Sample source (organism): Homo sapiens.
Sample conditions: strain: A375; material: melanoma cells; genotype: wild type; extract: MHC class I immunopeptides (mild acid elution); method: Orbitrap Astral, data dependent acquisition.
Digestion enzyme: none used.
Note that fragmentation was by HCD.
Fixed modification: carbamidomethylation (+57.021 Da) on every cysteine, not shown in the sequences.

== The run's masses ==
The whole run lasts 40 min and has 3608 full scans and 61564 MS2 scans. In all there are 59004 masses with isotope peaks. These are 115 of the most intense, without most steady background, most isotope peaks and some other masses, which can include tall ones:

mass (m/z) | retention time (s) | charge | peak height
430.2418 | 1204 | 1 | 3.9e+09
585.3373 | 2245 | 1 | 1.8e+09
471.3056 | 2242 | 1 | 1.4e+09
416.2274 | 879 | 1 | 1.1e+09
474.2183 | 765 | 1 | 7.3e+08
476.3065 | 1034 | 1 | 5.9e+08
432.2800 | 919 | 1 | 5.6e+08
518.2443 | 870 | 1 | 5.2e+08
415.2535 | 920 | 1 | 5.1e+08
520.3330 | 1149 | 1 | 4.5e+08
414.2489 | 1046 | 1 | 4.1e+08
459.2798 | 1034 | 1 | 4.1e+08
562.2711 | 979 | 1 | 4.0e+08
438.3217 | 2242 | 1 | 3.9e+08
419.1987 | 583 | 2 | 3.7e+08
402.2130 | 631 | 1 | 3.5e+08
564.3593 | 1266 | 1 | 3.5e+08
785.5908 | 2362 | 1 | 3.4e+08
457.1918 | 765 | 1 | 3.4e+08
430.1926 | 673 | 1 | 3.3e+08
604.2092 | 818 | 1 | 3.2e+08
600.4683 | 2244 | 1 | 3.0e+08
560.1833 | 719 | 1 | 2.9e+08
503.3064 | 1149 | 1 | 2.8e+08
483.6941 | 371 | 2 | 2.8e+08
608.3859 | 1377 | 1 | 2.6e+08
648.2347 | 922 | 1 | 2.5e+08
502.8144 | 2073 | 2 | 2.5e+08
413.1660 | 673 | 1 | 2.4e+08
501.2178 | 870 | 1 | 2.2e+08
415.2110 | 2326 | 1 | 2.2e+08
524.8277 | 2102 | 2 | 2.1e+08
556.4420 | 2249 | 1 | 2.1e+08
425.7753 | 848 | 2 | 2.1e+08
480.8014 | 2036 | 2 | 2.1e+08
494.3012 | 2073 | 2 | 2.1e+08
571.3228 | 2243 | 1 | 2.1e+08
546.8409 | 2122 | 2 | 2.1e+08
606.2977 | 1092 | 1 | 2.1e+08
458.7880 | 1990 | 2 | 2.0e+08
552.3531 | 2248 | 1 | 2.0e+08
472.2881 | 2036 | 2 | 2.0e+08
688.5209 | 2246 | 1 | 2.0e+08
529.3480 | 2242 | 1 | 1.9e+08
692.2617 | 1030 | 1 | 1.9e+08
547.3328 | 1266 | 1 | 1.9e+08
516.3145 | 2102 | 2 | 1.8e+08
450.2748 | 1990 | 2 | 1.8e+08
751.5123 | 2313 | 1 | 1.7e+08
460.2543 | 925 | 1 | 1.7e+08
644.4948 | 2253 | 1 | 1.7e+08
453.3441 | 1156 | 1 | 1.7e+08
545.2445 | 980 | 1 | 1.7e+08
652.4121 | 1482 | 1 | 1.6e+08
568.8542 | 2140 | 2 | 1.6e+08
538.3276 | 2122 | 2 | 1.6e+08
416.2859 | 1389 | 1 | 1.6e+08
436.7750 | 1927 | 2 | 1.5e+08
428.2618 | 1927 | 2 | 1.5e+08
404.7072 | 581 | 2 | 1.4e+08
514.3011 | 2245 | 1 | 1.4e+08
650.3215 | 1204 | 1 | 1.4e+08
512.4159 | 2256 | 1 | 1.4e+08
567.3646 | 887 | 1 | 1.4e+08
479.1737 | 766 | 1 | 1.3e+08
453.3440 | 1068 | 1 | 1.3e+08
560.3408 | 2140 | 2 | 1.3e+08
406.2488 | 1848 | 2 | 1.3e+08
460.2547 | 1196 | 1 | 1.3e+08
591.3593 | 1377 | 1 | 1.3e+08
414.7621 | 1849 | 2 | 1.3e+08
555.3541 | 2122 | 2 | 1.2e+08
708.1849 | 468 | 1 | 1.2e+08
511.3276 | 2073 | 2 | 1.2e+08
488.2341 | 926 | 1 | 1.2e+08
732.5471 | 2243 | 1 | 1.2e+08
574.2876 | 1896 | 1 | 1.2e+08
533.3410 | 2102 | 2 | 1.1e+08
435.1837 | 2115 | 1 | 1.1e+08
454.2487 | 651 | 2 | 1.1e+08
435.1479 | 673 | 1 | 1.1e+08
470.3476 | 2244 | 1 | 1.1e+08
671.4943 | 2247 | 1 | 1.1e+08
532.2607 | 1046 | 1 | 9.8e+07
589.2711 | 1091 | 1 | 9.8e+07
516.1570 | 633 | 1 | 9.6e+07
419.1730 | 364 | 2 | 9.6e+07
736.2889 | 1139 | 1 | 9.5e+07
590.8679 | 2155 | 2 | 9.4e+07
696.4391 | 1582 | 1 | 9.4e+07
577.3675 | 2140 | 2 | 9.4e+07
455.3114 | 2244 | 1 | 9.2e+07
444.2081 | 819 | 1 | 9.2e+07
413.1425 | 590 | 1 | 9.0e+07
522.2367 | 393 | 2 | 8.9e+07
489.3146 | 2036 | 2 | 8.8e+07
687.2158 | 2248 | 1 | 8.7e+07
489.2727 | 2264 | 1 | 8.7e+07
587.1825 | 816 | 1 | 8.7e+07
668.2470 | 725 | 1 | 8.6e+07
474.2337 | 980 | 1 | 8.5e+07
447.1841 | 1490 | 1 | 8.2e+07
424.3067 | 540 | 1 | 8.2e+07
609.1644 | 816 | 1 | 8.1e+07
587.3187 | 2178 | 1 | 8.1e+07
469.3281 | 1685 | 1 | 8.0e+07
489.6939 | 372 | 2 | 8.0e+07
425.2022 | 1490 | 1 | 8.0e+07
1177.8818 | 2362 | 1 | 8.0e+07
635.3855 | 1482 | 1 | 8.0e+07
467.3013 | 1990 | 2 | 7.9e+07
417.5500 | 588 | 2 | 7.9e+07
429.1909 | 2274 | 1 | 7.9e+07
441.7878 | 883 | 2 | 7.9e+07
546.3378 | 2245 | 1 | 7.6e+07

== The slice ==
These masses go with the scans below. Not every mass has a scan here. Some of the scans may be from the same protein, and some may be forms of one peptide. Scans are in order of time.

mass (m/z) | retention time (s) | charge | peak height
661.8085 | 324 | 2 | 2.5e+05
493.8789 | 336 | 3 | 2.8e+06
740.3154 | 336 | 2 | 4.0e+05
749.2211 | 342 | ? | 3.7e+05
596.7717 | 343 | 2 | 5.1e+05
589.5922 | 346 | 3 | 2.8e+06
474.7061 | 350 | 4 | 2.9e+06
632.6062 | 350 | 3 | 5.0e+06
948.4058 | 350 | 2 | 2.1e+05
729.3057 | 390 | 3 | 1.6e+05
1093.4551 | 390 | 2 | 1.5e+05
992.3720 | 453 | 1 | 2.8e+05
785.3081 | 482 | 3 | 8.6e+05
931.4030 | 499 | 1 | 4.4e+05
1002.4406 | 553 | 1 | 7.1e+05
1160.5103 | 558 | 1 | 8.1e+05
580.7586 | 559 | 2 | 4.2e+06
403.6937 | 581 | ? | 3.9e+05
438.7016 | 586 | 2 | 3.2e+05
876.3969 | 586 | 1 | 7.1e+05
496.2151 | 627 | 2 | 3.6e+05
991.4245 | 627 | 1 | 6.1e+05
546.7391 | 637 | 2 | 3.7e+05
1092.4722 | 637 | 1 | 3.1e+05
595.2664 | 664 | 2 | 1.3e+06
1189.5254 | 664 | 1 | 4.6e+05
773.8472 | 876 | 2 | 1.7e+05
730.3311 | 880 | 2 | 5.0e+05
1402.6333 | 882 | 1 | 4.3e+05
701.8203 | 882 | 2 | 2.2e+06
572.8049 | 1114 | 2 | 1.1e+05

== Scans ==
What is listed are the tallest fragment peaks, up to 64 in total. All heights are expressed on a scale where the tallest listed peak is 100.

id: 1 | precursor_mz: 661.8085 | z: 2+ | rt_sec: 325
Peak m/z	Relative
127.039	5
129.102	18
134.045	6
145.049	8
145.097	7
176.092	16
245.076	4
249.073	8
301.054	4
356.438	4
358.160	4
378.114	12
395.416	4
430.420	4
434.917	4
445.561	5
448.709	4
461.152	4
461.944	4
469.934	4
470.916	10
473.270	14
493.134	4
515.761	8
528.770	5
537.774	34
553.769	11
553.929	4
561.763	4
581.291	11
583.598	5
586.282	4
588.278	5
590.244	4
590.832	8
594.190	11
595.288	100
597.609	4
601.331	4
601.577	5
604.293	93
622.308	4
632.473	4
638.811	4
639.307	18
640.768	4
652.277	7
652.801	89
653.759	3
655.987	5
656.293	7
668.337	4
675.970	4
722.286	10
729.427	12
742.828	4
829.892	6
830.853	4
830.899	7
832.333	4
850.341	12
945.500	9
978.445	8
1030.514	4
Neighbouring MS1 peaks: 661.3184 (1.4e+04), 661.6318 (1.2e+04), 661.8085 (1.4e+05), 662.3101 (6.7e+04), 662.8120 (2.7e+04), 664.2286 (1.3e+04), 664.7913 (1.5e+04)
Candidates, best first:
1. DTKKQKTDEDD - 99%
Source protein: Prothymosin alpha (PTMA, P06454)
Fragment assignments: 134.045 is y1; 245.076 is int DE; 249.073 is y2; 378.114 is y3; 461.152 is int TDED; 473.270 is b4; 528.770 is b9-H2O²⁺; 537.774 is b9²⁺; 553.769 is y9²⁺; 586.282 is b10-H2O²⁺; 594.190 is y5; 595.288 is b10²⁺; 601.331 is b5; 604.293 is y10²⁺; 652.801 is prec-H2O²⁺; 722.286 is y6; 729.427 is b6; 832.333 is y7-H2O; 850.341 is y7; 945.500 is b8; 978.445 is y8

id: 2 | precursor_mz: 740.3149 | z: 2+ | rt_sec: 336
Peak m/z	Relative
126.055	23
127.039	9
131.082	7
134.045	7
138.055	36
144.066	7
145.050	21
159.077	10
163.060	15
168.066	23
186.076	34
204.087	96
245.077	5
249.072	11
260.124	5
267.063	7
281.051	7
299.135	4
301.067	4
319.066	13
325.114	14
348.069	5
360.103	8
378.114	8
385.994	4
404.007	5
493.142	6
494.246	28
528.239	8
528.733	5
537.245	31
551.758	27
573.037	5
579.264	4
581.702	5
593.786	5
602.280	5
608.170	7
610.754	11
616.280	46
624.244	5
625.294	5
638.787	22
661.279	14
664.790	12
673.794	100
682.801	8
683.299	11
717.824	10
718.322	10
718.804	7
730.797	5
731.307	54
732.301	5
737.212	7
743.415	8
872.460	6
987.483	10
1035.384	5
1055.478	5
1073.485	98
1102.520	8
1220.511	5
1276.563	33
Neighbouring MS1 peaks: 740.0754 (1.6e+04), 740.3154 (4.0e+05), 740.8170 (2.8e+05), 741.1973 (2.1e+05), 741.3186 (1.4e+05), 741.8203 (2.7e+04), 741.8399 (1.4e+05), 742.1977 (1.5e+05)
Candidates, best first:
1. SATGKRAAEDDEDD - 99%
Source protein: Prothymosin alpha (PTMA, P06454)
Fragment assignments: 131.082 is a2; 134.045 is y1; 159.077 is b2; 245.077 is int ED; 249.072 is y2; 260.124 is b3; 299.135 is b4-H2O; 360.103 is y3-H2O; 378.114 is y3; 493.142 is y4; 494.246 is b10²⁺; 551.758 is b11²⁺; 608.170 is y5; 610.754 is y11²⁺; 616.280 is b12²⁺; 661.279 is y12²⁺; 664.790 is b13-H2O²⁺; 673.794 is b13²⁺; 731.307 is prec-H2O²⁺; 737.212 is y6; 743.415 is b8; 872.460 is b9; 987.483 is b10; 1035.384 is y9; 1102.520 is b11; 1220.511 is y11

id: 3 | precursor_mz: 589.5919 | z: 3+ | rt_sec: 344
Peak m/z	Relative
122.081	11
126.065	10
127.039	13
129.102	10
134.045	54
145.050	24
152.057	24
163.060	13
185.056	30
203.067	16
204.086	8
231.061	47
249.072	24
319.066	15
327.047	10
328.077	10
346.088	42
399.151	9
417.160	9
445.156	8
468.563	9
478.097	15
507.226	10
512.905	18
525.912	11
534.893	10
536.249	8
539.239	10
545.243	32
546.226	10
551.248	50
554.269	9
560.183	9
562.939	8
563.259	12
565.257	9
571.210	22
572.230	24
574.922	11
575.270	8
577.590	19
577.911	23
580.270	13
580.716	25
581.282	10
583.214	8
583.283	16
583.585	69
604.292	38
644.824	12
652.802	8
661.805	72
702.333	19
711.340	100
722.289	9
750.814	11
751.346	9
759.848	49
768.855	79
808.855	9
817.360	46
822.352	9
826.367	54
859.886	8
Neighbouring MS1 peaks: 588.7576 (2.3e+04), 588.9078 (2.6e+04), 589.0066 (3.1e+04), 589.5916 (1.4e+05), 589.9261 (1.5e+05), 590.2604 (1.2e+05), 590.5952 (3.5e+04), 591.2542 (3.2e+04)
Relative to scan 1, the neutral mass is about 444.15 Da heavier. Recurring here: scan 1's y1, y2, y6 and y10²⁺. Moved by the same mass, divided by the ion's charge: scan 1's b9²⁺ to 759.848 (b13²⁺ here), b10²⁺ to 817.360 (b14²⁺ here).
Candidates, best first:
1. DDDVDTKKQKTDEDD - 99%
Source protein: Prothymosin alpha (PTMA, P06454)
Fragment assignments: 134.045 is y1; 203.067 is a2; 231.061 is b2; 249.072 is y2; 328.077 is b3-H2O; 346.088 is b3; 417.160 is y7-NH3²⁺; 445.156 is b4; 512.905 is y13³⁺; 551.248 is y14³⁺; 560.183 is b5; 583.585 is prec-H2O³⁺; 604.292 is y10²⁺; 652.802 is y11-H2O²⁺; 661.805 is y11²⁺; 702.333 is y12-H2O²⁺; 711.340 is y12²⁺; 722.289 is y6; 759.848 is b13²⁺; 768.855 is y13²⁺; 808.855 is b14-NH3²⁺; 817.360 is b14²⁺; 826.367 is y14²⁺

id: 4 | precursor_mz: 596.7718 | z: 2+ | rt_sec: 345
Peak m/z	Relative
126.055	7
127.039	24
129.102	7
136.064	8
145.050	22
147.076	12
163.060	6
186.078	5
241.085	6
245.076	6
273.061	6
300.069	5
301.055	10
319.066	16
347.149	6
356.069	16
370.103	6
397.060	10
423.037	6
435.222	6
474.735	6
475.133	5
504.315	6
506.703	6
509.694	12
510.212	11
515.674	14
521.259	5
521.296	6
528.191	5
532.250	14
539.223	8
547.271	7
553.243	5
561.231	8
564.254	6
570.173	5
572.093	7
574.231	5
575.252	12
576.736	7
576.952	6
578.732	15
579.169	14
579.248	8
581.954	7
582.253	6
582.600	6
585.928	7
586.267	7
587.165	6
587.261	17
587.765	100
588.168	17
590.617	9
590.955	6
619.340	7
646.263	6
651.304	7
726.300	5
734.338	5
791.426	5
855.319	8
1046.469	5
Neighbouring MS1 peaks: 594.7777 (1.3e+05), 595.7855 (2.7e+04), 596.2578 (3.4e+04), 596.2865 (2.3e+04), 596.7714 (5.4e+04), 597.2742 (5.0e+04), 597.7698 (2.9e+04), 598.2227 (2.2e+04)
Candidates, best first:
1. EDDDVDTKKQ - 99%
Source protein: Prothymosin alpha (PTMA, P06454)
Fragment assignments: 147.076 is y1; 245.076 is b2; 474.735 is y8²⁺; 475.133 is b4; 504.315 is y4; 532.250 is y9²⁺; 587.765 is prec-H2O²⁺; 619.340 is y5; 1046.469 is b9

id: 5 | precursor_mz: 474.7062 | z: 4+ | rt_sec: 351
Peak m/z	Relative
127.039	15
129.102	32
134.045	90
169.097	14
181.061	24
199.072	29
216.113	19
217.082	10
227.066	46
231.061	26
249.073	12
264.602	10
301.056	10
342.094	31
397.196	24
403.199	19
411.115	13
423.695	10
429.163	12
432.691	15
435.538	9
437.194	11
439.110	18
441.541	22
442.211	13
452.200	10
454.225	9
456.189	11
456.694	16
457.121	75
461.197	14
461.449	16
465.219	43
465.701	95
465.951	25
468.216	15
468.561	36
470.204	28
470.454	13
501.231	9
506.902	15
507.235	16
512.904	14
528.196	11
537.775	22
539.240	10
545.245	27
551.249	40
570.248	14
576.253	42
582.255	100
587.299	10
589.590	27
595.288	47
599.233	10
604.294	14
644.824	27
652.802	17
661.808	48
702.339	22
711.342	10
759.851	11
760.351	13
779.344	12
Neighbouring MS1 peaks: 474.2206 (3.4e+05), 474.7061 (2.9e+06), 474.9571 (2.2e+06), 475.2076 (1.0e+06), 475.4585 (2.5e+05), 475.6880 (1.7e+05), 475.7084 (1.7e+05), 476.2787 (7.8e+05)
Against scan 3, the neutral mass is about 129.04 Da heavier. The peaks in common include that scan's y1, y2, y10²⁺, y11²⁺, y12²⁺, y13³⁺ and y14³⁺.
Candidates, best first:
1. EDDDVDTKKQKTDEDD - 99%
Source protein: Prothymosin alpha (PTMA, P06454)
Fragment assignments: 134.045 is y1; 217.082 is a2; 227.066 is b2-H2O; 231.061 is y2-H2O; 249.073 is y2; 342.094 is b3-H2O; 403.199 is y10³⁺; 441.541 is y11³⁺; 457.121 is b4-H2O; 468.561 is b12³⁺; 470.204 is prec-H2O⁴⁺; 470.454 is prec-NH3⁴⁺; 506.902 is b13³⁺; 507.235 is b13³⁺+i; 512.904 is y13³⁺; 551.249 is y14³⁺; 589.590 is y15³⁺; 595.288 is y10-H2O²⁺; 604.294 is y10²⁺; 652.802 is y11-H2O²⁺; 661.808 is y11²⁺; 702.339 is b12²⁺; 711.342 is y12²⁺; 759.851 is b13²⁺; 760.351 is b13²⁺+i

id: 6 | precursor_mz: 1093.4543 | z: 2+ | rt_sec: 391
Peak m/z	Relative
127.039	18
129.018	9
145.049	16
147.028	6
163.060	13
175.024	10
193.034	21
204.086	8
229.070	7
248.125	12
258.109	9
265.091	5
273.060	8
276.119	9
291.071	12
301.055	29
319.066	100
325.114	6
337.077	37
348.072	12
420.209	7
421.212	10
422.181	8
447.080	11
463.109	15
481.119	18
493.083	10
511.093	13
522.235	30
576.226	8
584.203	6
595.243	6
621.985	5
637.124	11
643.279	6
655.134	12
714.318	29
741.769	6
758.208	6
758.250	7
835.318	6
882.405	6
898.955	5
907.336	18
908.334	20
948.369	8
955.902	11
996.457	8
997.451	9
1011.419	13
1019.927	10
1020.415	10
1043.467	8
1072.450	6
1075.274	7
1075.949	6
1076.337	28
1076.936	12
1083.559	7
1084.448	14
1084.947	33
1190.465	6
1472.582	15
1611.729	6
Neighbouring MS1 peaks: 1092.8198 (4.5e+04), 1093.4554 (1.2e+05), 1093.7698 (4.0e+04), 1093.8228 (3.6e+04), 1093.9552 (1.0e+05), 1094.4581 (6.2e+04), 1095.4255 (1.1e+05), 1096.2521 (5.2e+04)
Candidates, best first:
1. AENGRDAPANGNAENEENGEQ - 90%
Source protein: Prothymosin alpha (PTMA, P06454)
Fragment assignments: 258.109 is y2-H2O; 276.119 is y2; 576.226 is y5; 643.279 is b6; 714.318 is b7; 882.405 is b9; 948.369 is y8; 955.902 is b19²⁺; 996.457 is b10; 997.451 is b10+i; 1011.419 is b20-H2O²⁺; 1020.415 is b20²⁺; 1084.448 is prec-H2O²⁺; 1084.947 is prec-NH3²⁺; 1190.465 is y11; 1472.582 is y14

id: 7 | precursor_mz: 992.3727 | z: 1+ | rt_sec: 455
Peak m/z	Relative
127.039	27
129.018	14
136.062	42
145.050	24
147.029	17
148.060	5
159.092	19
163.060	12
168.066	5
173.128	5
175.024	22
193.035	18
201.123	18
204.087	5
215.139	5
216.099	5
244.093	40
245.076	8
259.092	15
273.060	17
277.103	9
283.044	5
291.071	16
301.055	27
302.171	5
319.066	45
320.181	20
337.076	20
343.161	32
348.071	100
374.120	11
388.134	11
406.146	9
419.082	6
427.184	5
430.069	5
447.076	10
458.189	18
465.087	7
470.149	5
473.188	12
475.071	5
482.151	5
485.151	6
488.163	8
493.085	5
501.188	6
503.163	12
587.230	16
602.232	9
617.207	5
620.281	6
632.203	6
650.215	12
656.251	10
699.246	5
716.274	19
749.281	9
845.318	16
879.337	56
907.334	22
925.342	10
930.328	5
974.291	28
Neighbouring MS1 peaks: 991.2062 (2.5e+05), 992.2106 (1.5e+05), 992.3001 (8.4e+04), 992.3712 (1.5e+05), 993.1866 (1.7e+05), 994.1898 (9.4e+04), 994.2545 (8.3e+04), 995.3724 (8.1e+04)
Candidates, best first:
1. NEVDEEEE - 99%
Source protein: Prothymosin alpha (PTMA, P06454)
Fragment assignments: 148.060 is y1; 216.099 is a2; 244.093 is b2; 259.092 is y2-H2O; 277.103 is y2; 343.161 is b3; 374.120 is int DEE; 388.134 is y3-H2O; 406.146 is y3; 458.189 is b4; 473.188 is int EVDE; 503.163 is int DEEE; 587.230 is b5; 632.203 is y5-H2O; 650.215 is y5; 699.246 is b6-NH3; 716.274 is b6; 749.281 is y6; 845.318 is b7

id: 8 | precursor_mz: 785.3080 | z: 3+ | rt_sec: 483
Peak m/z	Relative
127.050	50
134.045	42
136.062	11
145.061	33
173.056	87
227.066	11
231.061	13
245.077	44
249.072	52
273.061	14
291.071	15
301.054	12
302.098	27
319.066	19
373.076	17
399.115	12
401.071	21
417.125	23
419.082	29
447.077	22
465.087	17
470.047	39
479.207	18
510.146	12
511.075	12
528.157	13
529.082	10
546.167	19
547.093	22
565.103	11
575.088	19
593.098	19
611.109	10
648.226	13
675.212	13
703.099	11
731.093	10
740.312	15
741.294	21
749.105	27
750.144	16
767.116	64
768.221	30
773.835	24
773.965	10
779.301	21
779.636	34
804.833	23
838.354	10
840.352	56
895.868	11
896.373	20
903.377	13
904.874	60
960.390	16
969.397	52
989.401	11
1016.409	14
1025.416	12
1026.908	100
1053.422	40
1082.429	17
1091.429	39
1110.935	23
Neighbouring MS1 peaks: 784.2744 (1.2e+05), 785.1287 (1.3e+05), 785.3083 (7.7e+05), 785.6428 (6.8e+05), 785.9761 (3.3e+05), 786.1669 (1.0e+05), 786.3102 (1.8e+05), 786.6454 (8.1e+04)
Against scan 2, the neutral mass is about 874.29 Da heavier. The peaks in common include that scan's y1 and y2. Moved by the same mass, divided by the ion's charge: that scan's b12²⁺ to 1053.422 (b20²⁺ here), b13²⁺ to 1110.935 (b21²⁺ here).
Candidates, best first:
1. GDEDEEAESATGKRAAEDDEDD - 90%
Source protein: Prothymosin alpha (PTMA, P06454)
Fragment assignments: 134.045 is y1; 145.061 is a2; 173.056 is b2; 227.066 is int DE-H2O; 231.061 is y2-H2O; 245.077 is int DE; 249.072 is y2; 302.098 is b3; 399.115 is b4-H2O; 417.125 is b4; 528.157 is b5-H2O; 546.167 is b5; 675.212 is b6; 740.312 is y14²⁺; 773.835 is b15²⁺; 779.301 is prec-H2O³⁺; 779.636 is prec-NH3³⁺; 804.833 is y15²⁺; 840.352 is y16²⁺; 895.868 is y17-H2O²⁺; 896.373 is y17-H2O²⁺+i; 904.874 is y17²⁺; 960.390 is y18-H2O²⁺; 969.397 is y18²⁺; 1026.908 is y19²⁺; 1053.422 is b20²⁺; 1082.429 is y20-H2O²⁺; 1091.429 is y20²⁺; 1110.935 is b21²⁺

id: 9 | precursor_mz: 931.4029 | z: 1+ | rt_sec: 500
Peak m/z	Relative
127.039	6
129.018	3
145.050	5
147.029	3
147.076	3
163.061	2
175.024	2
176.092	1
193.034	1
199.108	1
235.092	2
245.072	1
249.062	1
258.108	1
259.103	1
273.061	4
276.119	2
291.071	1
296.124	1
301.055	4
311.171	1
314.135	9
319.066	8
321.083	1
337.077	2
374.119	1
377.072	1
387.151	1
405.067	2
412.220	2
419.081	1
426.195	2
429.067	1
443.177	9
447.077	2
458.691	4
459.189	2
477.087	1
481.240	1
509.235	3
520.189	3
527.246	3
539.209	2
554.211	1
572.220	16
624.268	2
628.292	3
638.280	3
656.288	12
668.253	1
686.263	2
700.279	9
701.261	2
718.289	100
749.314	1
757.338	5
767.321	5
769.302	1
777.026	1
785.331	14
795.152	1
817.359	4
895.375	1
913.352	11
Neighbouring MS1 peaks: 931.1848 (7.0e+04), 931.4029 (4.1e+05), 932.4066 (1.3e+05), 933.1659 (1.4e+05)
Candidates, best first:
1. GGVPTDEEQ - 99%
Source protein: Cytochrome c oxidase subunit 5B, mitochondrial (COX5B, P10606)
Fragment assignments: 147.076 is y1; 199.108 is int PT; 258.108 is y2-H2O; 276.119 is y2; 296.124 is int PTD-H2O; 311.171 is b4; 314.135 is int PTD; 374.119 is int DEE; 387.151 is y3-H2O; 412.220 is b5; 443.177 is int PTDE; 509.235 is b6-H2O; 520.189 is y4; 527.246 is b6; 572.220 is int PTDEE; 628.292 is a7; 638.280 is b7-H2O; 656.288 is b7; 700.279 is y6-H2O; 701.261 is y6-NH3; 718.289 is y6; 757.338 is a8; 767.321 is b8-H2O; 785.331 is b8; 817.359 is y7

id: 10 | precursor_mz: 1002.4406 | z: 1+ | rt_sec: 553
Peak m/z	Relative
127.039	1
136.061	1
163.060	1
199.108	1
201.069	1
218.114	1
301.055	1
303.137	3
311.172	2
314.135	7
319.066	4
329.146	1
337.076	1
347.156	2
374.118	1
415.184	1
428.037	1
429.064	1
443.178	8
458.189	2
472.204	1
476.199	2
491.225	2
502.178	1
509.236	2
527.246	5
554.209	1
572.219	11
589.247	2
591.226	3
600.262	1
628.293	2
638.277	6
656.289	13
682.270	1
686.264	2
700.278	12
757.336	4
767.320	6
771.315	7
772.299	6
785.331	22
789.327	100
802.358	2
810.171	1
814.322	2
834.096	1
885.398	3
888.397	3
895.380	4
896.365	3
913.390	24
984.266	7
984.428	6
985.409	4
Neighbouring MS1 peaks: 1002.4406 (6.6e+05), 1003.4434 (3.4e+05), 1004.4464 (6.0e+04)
Relative to scan 9, the neutral mass is about 71.04 Da heavier. Recurring here: that scan's b4, b6, b7 and b8. Shifted by that mass: that scan's y1 to 218.114 (y2 here), y2 to 347.156 (y3 here), y4 to 591.226 (y5 here), y6 to 789.327 (y7 here), y7 to 888.397 (y8 here).
Candidates, best first:
1. GGVPTDEEQA - 99%
Source protein: Cytochrome c oxidase subunit 5B, mitochondrial (COX5B, P10606)
Fragment assignments: 199.108 is int PT; 218.114 is y2; 311.172 is b4; 314.135 is int PTD; 329.146 is y3-H2O; 347.156 is y3; 374.118 is int DEE; 443.178 is int PTDE; 458.189 is y4-H2O; 476.199 is y4; 502.178 is int DEEQ; 509.236 is b6-H2O; 527.246 is b6; 572.219 is int PTDEE; 591.226 is y5; 628.293 is a7; 638.277 is b7-H2O; 656.289 is b7; 700.278 is int PTDEEQ; 757.336 is a8; 767.320 is b8-H2O; 771.315 is y7-H2O; 772.299 is y7-NH3; 785.331 is b8; 789.327 is y7; 885.398 is a9; 888.397 is y8; 895.380 is b9-H2O; 896.365 is b9-NH3; 913.390 is b9; 984.428 is prec-H2O; 985.409 is prec-NH3

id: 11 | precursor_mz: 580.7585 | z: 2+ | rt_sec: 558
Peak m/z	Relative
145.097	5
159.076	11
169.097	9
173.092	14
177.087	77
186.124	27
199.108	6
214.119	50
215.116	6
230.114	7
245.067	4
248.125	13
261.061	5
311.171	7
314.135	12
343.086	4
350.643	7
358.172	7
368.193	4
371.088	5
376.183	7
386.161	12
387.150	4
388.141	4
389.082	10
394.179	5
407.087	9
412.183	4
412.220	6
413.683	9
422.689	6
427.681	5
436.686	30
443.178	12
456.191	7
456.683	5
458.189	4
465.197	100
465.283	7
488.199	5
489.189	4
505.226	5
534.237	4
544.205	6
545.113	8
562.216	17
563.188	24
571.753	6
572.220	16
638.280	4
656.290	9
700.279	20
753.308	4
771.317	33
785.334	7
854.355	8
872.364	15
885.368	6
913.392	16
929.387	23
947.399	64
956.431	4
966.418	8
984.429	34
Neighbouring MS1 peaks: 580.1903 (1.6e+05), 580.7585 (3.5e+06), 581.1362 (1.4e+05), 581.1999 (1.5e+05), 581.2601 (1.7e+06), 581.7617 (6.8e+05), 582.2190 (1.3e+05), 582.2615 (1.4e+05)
Relative to scan 10, the neutral mass is about 158.07 Da heavier. Recurring here: that scan's b4, b7, b8 and b9. Shifted by that mass: that scan's y2 to 376.183 (y4 here), y3 to 505.226 (y5 here), y7 to 947.399 (y9 here).
Candidates, best first:
1. GGVPTDEEQATG - 99%
Source protein: Cytochrome c oxidase subunit 5B, mitochondrial (COX5B, P10606)
Fragment assignments: 145.097 is int AT-CO; 159.076 is y2-H2O; 173.092 is int AT; 177.087 is y2; 186.124 is a3; 199.108 is int PT; 214.119 is b3; 230.114 is y3-H2O; 248.125 is y3; 311.171 is b4; 314.135 is int PTD; 358.172 is y4-H2O; 376.183 is y4; 387.150 is int EEQ; 412.220 is b5; 443.178 is int PTDE; 458.189 is int EEQA; 488.199 is y5-NH3; 505.226 is y5; 571.753 is prec-H2O²⁺; 572.220 is int PTDEE; 638.280 is b7-H2O; 656.290 is b7; 700.279 is int PTDEEQ; 785.334 is b8; 913.392 is b9; 929.387 is y9-H2O; 947.399 is y9; 956.431 is a10; 966.418 is b10-H2O; 984.429 is b10

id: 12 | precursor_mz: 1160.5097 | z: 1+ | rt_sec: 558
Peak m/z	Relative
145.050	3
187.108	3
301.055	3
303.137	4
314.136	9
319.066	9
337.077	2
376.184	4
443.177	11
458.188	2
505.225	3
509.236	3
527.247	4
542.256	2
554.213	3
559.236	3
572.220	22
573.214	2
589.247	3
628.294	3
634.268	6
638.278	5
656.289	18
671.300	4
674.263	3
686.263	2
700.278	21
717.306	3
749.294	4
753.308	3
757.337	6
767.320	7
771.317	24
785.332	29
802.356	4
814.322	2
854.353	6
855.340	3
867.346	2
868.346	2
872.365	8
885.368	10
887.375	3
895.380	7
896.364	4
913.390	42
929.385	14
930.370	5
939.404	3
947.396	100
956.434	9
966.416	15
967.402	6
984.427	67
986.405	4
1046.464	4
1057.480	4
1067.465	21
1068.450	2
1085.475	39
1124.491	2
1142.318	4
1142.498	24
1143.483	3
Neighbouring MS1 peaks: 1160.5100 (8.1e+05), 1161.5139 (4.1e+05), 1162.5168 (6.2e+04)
Same neutral mass as scan 11, in a different charge state and at about the same time. Shared peaks include that scan's b7, b8, b9, b10, y4, y5 and y9.
Candidates, best first:
1. GGVPTDEEQATG - 99%
Source protein: Cytochrome c oxidase subunit 5B, mitochondrial (COX5B, P10606)
Fragment assignments: 314.136 is int PTD; 376.184 is y4; 443.177 is int PTDE; 458.188 is int EEQA; 505.225 is y5; 509.236 is b6-H2O; 527.247 is b6; 572.220 is int PTDEE; 628.294 is a7; 634.268 is y6; 638.278 is b7-H2O; 656.289 is b7; 700.278 is int PTDEEQ; 749.294 is y7; 757.337 is a8; 767.320 is b8-H2O; 785.332 is b8; 895.380 is b9-H2O; 896.364 is b9-NH3; 913.390 is b9; 929.385 is y9-H2O; 930.370 is y9-NH3; 947.396 is y9; 956.434 is a10; 966.416 is b10-H2O; 967.402 is b10-NH3; 984.427 is b10; 1046.464 is y10; 1057.480 is a11; 1067.465 is b11-H2O; 1068.450 is b11-NH3; 1085.475 is b11; 1142.498 is prec-H2O; 1143.483 is prec-NH3

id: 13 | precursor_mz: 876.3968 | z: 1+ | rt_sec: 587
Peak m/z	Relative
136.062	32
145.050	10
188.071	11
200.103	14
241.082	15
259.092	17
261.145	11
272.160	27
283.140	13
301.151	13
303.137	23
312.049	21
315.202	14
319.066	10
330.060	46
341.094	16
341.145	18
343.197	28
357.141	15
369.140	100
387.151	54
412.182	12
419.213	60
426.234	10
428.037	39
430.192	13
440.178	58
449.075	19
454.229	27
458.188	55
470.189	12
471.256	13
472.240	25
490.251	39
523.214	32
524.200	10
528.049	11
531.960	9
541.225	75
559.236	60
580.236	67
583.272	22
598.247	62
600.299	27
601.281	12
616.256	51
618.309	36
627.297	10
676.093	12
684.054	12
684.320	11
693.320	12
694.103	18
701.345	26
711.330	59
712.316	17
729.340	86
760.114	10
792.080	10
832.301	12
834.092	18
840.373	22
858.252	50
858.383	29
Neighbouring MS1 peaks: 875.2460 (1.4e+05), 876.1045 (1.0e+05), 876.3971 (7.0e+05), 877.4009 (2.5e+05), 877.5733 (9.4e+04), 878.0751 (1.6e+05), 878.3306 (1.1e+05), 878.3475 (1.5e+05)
Candidates, best first:
1. EEQATGLE - 99%
Source protein: Cytochrome c oxidase subunit 5B, mitochondrial (COX5B, P10606)
Fragment assignments: 200.103 is int QA; 259.092 is b2; 261.145 is y2; 272.160 is int TGL; 283.140 is int QAT-H2O; 301.151 is int QAT; 343.197 is int ATGL; 387.151 is b3; 419.213 is y4; 430.192 is a4; 440.178 is b4-H2O; 458.188 is b4; 472.240 is y5-H2O; 490.251 is y5; 541.225 is b5-H2O; 559.236 is b5; 598.247 is b6-H2O; 600.299 is y6-H2O; 601.281 is y6-NH3; 616.256 is b6; 618.309 is y6; 701.345 is a7; 711.330 is b7-H2O; 712.316 is b7-NH3; 729.340 is b7; 858.383 is prec-H2O

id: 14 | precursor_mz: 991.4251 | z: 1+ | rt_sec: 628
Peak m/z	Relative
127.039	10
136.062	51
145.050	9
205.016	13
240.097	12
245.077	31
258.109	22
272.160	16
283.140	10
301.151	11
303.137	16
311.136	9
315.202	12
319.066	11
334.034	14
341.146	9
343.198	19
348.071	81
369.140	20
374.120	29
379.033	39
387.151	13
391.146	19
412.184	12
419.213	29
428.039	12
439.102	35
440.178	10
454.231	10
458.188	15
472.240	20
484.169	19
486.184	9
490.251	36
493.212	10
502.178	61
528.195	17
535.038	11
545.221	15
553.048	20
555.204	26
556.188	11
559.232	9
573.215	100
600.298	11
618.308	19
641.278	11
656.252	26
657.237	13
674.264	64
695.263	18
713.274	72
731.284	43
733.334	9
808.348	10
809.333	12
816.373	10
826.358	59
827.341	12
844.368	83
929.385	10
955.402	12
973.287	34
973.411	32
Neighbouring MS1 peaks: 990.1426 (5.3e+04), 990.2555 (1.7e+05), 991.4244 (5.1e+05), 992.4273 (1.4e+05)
Relative to scan 13, this peptide measures about 115.03 Da heavier. Shared peaks include scan 13's y4, y5 and y6. Moved by the same mass: that scan's b2 to 374.120 (b3 here), b3 to 502.178 (b4 here), b4 to 573.215 (b5 here), b5 to 674.264 (b6 here), b6 to 731.284 (b7 here).
Candidates, best first:
1. DEEQATGLE - 99%
Source protein: Cytochrome c oxidase subunit 5B, mitochondrial (COX5B, P10606)
Fragment assignments: 240.097 is int EQ-H2O; 245.077 is b2; 258.109 is int EQ; 272.160 is int TGL; 283.140 is int QAT-H2O; 301.151 is int QAT; 343.198 is int ATGL; 369.140 is int EEQ-H2O; 374.120 is b3; 387.151 is int EEQ; 419.213 is y4; 458.188 is int EEQA; 472.240 is y5-H2O; 484.169 is b4-H2O; 490.251 is y5; 502.178 is b4; 545.221 is a5; 555.204 is b5-H2O; 556.188 is b5-NH3; 573.215 is b5; 600.298 is y6-H2O; 618.308 is y6; 656.252 is b6-H2O; 657.237 is b6-NH3; 674.264 is b6; 713.274 is b7-H2O; 731.284 is b7; 816.373 is a8; 826.358 is b8-H2O; 827.341 is b8-NH3; 844.368 is b8; 973.411 is prec-H2O

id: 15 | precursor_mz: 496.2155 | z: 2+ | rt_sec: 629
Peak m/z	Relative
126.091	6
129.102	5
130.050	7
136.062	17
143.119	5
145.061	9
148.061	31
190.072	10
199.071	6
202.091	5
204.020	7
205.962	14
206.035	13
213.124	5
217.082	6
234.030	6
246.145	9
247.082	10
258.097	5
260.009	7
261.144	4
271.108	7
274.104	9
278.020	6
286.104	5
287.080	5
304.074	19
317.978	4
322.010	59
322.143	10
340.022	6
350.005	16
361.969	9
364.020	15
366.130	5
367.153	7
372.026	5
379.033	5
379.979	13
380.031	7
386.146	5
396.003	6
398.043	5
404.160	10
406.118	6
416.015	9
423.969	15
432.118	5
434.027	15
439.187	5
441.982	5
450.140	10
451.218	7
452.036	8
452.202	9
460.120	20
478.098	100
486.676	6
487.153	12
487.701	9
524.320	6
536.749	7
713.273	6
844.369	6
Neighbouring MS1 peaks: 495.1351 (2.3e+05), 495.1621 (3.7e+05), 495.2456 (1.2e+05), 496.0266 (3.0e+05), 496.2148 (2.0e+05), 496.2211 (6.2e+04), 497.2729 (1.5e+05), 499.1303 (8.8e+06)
Candidates, best first:
1. DEEQATGLE - 90%
Source protein: Cytochrome c oxidase subunit 5B, mitochondrial (COX5B, P10606)
Fragment assignments: 130.050 is y1-H2O; 148.061 is y1; 217.082 is a2; 261.144 is y2; 487.701 is prec-NH3²⁺; 713.273 is b7-H2O; 844.369 is b8

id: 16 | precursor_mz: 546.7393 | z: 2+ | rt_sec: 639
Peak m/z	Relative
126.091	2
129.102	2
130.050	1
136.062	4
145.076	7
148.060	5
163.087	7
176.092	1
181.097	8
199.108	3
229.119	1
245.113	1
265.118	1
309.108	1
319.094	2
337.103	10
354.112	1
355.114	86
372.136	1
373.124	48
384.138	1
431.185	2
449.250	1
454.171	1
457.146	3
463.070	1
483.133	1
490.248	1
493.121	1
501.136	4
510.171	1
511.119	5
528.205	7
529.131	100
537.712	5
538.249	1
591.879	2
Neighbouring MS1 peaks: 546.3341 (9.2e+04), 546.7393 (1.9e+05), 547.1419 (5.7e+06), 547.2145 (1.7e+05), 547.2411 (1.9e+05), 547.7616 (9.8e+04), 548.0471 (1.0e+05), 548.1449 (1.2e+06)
Candidates, best first:
1. TDEEQATGLE - 60%
Source protein: Cytochrome c oxidase subunit 5B, mitochondrial (COX5B, P10606), if the peptide is right
Fragment assignments: 130.050 is y1-H2O; 148.060 is y1; 490.248 is y5

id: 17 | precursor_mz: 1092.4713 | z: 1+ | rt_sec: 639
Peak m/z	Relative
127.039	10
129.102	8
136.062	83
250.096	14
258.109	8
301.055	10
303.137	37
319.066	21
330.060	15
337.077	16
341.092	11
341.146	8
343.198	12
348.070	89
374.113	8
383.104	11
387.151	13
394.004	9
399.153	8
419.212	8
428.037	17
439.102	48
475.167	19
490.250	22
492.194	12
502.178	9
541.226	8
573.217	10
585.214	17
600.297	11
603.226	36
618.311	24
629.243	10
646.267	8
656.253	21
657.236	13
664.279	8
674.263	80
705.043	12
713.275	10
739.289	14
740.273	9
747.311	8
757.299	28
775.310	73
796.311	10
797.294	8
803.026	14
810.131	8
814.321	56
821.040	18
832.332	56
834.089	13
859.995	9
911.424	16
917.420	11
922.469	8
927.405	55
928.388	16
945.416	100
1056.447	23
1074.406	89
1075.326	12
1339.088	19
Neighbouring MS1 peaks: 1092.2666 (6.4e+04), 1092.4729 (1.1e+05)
Compared with scan 14, the neutral mass is about 101.05 Da heavier. Shared peaks include that scan's y4, y5 and y6. Shifted by that mass: scan 14's b3 to 475.167 (b4 here), b4 to 603.226 (b5 here), b5 to 674.263 (b6 here), b6 to 775.310 (b7 here), b7 to 832.332 (b8 here).
Candidates, best first:
1. TDEEQATGLE - 99%
Source protein: Cytochrome c oxidase subunit 5B, mitochondrial (COX5B, P10606)
Fragment assignments: 258.109 is int EQ; 343.198 is int ATGL; 387.151 is int EEQ; 419.212 is y4; 475.167 is b4; 490.250 is y5; 502.178 is int DEEQ; 585.214 is b5-H2O; 600.297 is y6-H2O; 603.226 is b5; 618.311 is y6; 646.267 is a6; 656.253 is b6-H2O; 657.236 is b6-NH3; 674.263 is b6; 747.311 is a7; 757.299 is b7-H2O; 775.310 is b7; 814.321 is b8-H2O; 832.332 is b8; 917.420 is a9; 927.405 is b9-H2O; 928.388 is b9-NH3; 945.416 is b9

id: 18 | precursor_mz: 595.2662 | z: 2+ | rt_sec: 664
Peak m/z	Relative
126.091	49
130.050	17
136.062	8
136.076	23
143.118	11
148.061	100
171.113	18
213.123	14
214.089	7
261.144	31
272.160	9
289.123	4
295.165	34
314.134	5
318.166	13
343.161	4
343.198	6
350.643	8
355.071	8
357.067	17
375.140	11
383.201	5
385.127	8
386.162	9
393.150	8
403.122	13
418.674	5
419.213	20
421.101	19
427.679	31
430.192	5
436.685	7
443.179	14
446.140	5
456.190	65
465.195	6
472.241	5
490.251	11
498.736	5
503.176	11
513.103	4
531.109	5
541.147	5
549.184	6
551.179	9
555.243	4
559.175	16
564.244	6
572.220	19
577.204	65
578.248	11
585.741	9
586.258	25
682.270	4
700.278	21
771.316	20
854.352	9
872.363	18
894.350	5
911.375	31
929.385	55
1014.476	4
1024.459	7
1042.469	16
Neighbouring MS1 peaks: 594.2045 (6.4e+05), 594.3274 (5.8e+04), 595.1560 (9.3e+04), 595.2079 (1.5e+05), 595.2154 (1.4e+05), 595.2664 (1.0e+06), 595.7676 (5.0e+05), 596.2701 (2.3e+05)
Against scan 17, the neutral mass is about 97.05 Da heavier. Shared peaks include that scan's y4 and y5. Shifted by that mass: scan 17's b4 to 572.220 (b5 here), b5 to 700.278 (b6 here), b6 to 771.316 (b7 here), b7 to 872.363 (b8 here), b8 to 929.385 (b9 here).
Candidates, best first:
1. PTDEEQATGLE - 99%
Source protein: Cytochrome c oxidase subunit 5B, mitochondrial (COX5B, P10606)
Fragment assignments: 130.050 is y1-H2O; 148.061 is y1; 171.113 is a2; 261.144 is y2; 272.160 is int TGL; 314.134 is b3; 318.166 is y3; 343.198 is int ATGL; 419.213 is y4; 430.192 is int EQAT; 443.179 is b4; 472.241 is y5-H2O; 490.251 is y5; 572.220 is b5; 586.258 is prec-H2O²⁺; 682.270 is b6-H2O; 700.278 is b6; 771.316 is b7; 854.352 is b8-H2O; 872.363 is b8; 911.375 is b9-H2O; 929.385 is b9; 1014.476 is a10; 1024.459 is b10-H2O; 1042.469 is b10

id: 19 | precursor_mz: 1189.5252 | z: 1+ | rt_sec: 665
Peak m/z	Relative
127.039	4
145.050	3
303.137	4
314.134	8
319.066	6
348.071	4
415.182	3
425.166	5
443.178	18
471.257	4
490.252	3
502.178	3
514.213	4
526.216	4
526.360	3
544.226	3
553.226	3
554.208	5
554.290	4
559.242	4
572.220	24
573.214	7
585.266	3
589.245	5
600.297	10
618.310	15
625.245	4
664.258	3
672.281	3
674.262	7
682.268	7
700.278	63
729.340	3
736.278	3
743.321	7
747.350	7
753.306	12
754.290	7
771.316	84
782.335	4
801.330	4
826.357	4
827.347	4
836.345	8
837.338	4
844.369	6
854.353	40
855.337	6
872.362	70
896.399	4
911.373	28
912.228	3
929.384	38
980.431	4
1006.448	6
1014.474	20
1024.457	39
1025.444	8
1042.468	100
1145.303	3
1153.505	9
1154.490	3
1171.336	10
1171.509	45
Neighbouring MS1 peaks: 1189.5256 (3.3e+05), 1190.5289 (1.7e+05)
Same neutral mass as scan 18, at another charge and at about the same time. The peaks in common include that scan's b4, b5, b6, b7, b8, b9, b10 and y5.
Candidates, best first:
1. PTDEEQATGLE - 99%
Source protein: Cytochrome c oxidase subunit 5B, mitochondrial (COX5B, P10606)
Fragment assignments: 314.134 is b3; 415.182 is a4; 443.178 is b4; 490.252 is y5; 502.178 is int DEEQ; 544.226 is a5; 554.208 is b5-H2O; 572.220 is b5; 600.297 is y6-H2O; 618.310 is y6; 672.281 is a6; 682.268 is b6-H2O; 700.278 is b6; 729.340 is y7-H2O; 743.321 is a7; 747.350 is y7; 753.306 is b7-H2O; 754.290 is b7-NH3; 771.316 is b7; 844.369 is a8; 854.353 is b8-H2O; 855.337 is b8-NH3; 872.362 is b8; 911.373 is b9-H2O; 929.384 is b9; 1014.474 is a10; 1024.457 is b10-H2O; 1025.444 is b10-NH3; 1042.468 is b10; 1171.509 is prec-H2O

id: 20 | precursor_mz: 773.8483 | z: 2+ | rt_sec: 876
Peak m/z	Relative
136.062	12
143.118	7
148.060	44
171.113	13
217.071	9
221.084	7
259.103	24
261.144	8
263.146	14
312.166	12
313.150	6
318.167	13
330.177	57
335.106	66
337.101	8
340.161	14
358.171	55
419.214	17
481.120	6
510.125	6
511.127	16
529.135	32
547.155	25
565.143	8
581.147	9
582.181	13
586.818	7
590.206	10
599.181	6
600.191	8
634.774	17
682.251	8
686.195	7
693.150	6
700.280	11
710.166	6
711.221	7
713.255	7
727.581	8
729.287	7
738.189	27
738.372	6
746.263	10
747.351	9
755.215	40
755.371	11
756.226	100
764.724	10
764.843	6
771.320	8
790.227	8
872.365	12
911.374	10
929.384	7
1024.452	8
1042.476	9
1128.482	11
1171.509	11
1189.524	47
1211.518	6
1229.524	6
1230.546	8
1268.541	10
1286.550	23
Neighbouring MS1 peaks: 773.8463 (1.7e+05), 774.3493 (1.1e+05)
Compared with scan 19, the neutral mass is about 357.16 Da heavier. The peaks in common include that scan's y7. Shifted by that mass: scan 19's b5 to 929.384 (b10 here), b7 to 1128.482 (b12 here), b8 to 1229.524 (b13 here), b9 to 1286.550 (b14 here).
Candidates, best first:
1. SGGGVPTDEEQATGLE - 99%
Source protein: Cytochrome c oxidase subunit 5B, mitochondrial (COX5B, P10606)
Fragment assignments: 148.060 is y1; 259.103 is b4; 261.144 is y2; 318.167 is y3; 330.177 is a5; 340.161 is b5-H2O; 358.171 is b5; 419.214 is y4; 700.280 is int PTDEEQ; 747.351 is y7; 764.843 is prec-H2O²⁺; 911.374 is b10-H2O; 929.384 is b10; 1128.482 is b12; 1171.509 is y11-H2O; 1189.524 is y11; 1211.518 is b13-H2O; 1229.524 is b13; 1268.541 is b14-H2O; 1286.550 is b14

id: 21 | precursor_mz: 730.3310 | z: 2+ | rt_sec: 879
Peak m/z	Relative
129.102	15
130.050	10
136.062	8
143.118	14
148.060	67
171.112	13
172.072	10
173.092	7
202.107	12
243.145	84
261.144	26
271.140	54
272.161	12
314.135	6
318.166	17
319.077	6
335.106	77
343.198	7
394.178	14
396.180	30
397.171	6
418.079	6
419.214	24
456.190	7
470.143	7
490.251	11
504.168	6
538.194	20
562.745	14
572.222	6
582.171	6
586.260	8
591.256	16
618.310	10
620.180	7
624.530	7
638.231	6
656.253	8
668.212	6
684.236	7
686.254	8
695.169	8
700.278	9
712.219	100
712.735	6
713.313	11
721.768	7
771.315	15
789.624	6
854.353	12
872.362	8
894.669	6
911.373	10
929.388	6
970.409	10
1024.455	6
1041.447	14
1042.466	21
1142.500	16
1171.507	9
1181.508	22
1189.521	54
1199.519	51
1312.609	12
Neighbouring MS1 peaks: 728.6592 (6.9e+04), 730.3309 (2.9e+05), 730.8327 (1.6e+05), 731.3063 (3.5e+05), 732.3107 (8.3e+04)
Relative to scan 20, the neutral mass is about 87.03 Da lighter. Shared peaks include that scan's y1, y2, y3, y4 and y11. Moved by the same mass: that scan's b4 to 172.072 (b3 here), b5 to 271.140 (b4 here), b12 to 1041.447 (b11 here), b13 to 1142.500 (b12 here), b14 to 1199.519 (b13 here).
Candidates, best first:
1. GGGVPTDEEQATGLE - 99%
Source protein: Cytochrome c oxidase subunit 5B, mitochondrial (COX5B, P10606)
Fragment assignments: 130.050 is y1-H2O; 148.060 is y1; 172.072 is b3; 243.145 is a4; 261.144 is y2; 271.140 is b4; 272.161 is int TGL; 314.135 is int PTD; 318.166 is y3; 343.198 is int ATGL; 419.214 is y4; 490.251 is y5; 572.222 is int PTDEE; 618.310 is y6; 700.278 is int PTDEEQ; 713.313 is b8; 970.409 is b10; 1041.447 is b11; 1142.500 is b12; 1171.507 is y11-H2O; 1181.508 is b13-H2O; 1189.521 is y11; 1199.519 is b13; 1312.609 is b14

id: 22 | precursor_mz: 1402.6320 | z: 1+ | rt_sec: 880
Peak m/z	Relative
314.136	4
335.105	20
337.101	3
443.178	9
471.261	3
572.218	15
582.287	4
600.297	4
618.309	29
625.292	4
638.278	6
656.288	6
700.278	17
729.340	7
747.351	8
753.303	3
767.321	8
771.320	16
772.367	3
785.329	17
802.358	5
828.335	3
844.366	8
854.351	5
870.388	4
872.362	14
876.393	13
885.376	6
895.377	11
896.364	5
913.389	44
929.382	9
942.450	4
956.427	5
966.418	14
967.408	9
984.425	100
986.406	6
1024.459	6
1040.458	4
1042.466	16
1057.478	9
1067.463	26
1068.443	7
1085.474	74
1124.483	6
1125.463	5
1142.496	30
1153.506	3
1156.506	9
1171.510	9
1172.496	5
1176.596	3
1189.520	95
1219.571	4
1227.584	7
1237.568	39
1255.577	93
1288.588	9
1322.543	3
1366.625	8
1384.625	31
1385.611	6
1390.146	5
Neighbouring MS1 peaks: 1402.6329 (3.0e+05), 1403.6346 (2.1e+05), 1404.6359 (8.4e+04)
Relative to scan 21, this peptide measures about 57.02 Da lighter. Shared peaks include scan 21's y6 and y11. Shifted by that mass: scan 21's b8 to 656.288 (b7 here), b10 to 913.389 (b9 here), b11 to 984.425 (b10 here), b12 to 1085.474 (b11 here), b13 to 1142.496 (b12 here).
Candidates, best first:
1. GGVPTDEEQATGLE - 99%
Source protein: Cytochrome c oxidase subunit 5B, mitochondrial (COX5B, P10606)
Fragment assignments: 314.136 is int PTD; 443.178 is int PTDE; 572.218 is int PTDEE; 618.309 is y6; 638.278 is b7-H2O; 656.288 is b7; 700.278 is int PTDEEQ; 729.340 is y7-H2O; 747.351 is y7; 767.321 is b8-H2O; 785.329 is b8; 876.393 is y8; 895.377 is b9-H2O; 896.364 is b9-NH3; 913.389 is b9; 956.427 is a10; 966.418 is b10-H2O; 967.408 is b10-NH3; 984.425 is b10; 1057.478 is a11; 1067.463 is b11-H2O; 1068.443 is b11-NH3; 1085.474 is b11; 1124.483 is b12-H2O; 1125.463 is b12-NH3; 1142.496 is b12; 1171.510 is y11-H2O; 1172.496 is y11-NH3; 1189.520 is y11; 1227.584 is a13; 1237.568 is b13-H2O; 1255.577 is b13; 1288.588 is y12; 1384.625 is prec-H2O; 1385.611 is prec-NH3

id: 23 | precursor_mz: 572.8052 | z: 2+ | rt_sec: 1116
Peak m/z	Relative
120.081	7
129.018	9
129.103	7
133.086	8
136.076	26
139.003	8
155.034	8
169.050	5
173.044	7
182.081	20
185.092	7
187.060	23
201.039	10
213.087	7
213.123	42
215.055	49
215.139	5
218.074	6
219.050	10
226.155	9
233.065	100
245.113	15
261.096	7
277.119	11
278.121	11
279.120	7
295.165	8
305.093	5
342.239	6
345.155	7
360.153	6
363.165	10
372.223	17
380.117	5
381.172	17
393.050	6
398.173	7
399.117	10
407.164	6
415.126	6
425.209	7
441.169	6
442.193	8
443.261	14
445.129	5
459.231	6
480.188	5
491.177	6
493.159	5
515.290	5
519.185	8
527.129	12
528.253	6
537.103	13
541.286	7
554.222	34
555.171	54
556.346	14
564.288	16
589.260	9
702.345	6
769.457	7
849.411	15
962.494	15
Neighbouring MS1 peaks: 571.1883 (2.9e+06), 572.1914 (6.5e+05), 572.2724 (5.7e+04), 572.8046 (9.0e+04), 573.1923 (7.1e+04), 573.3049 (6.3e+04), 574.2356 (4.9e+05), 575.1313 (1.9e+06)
Candidates, best first:
1. DPYNVLAPKGA - 99%
Source protein: Cytochrome c oxidase subunit 5B, mitochondrial (COX5B, P10606)
Fragment assignments: 136.076 is Imm-Y; 185.092 is a2; 213.087 is b2; 372.223 is y4; 443.261 is y5; 515.290 is y10²⁺; 556.346 is y6; 564.288 is prec-NH3²⁺; 589.260 is b5; 702.345 is b6; 769.457 is y8

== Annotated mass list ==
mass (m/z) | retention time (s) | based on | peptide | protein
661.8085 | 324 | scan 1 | DTKKQKTDEDD | PTMA
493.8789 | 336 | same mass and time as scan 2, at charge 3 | SATGKRAAEDDEDD | PTMA
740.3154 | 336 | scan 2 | SATGKRAAEDDEDD | PTMA
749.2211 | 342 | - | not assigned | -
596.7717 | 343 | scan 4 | EDDDVDTKKQ | PTMA
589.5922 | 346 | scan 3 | DDDVDTKKQKTDEDD | PTMA
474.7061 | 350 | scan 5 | EDDDVDTKKQKTDEDD | PTMA
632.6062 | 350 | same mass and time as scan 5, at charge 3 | EDDDVDTKKQKTDEDD | PTMA
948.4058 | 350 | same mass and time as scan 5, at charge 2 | EDDDVDTKKQKTDEDD | PTMA
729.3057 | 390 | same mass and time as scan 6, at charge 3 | AENGRDAPANGNAENEENGEQ | PTMA
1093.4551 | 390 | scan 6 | AENGRDAPANGNAENEENGEQ | PTMA
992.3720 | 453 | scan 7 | NEVDEEEE | PTMA
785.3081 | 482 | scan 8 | GDEDEEAESATGKRAAEDDEDD | PTMA
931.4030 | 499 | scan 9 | GGVPTDEEQ | COX5B
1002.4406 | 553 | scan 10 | GGVPTDEEQA | COX5B
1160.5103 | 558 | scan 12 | GGVPTDEEQATG | COX5B
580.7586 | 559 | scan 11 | GGVPTDEEQATG | COX5B
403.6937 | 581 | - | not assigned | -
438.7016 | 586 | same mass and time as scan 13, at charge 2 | EEQATGLE | COX5B
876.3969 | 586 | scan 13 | EEQATGLE | COX5B
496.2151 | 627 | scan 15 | DEEQATGLE | COX5B
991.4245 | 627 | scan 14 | DEEQATGLE | COX5B
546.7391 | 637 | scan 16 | TDEEQATGLE (uncertain) | COX5B, if the peptide is right
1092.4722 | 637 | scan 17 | TDEEQATGLE | COX5B
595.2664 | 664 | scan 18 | PTDEEQATGLE | COX5B
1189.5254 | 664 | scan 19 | PTDEEQATGLE | COX5B
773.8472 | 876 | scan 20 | SGGGVPTDEEQATGLE | COX5B
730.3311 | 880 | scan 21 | GGGVPTDEEQATGLE | COX5B
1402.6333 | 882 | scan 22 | GGVPTDEEQATGLE | COX5B
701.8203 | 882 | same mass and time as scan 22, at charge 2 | GGVPTDEEQATGLE | COX5B
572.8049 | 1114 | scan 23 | DPYNVLAPKGA | COX5B

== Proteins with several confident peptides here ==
- Scans 1, 2, 3, 4, 5, 6, 7 and 8: 8 peptides of Prothymosin alpha (PTMA, P06454). These scans cover residues 27-47, 51-58 and 77-111 of its 111 residues.
- Scans 9, 10, 11, 12, 13, 14, 15, 17, 18, 19, 20, 21, 22 and 23: 11 peptides of Cytochrome c oxidase subunit 5B, mitochondrial (COX5B, P10606). These scans cover residues 33-48 and 60-70 of its 129 residues. Scan 16 may belong here too.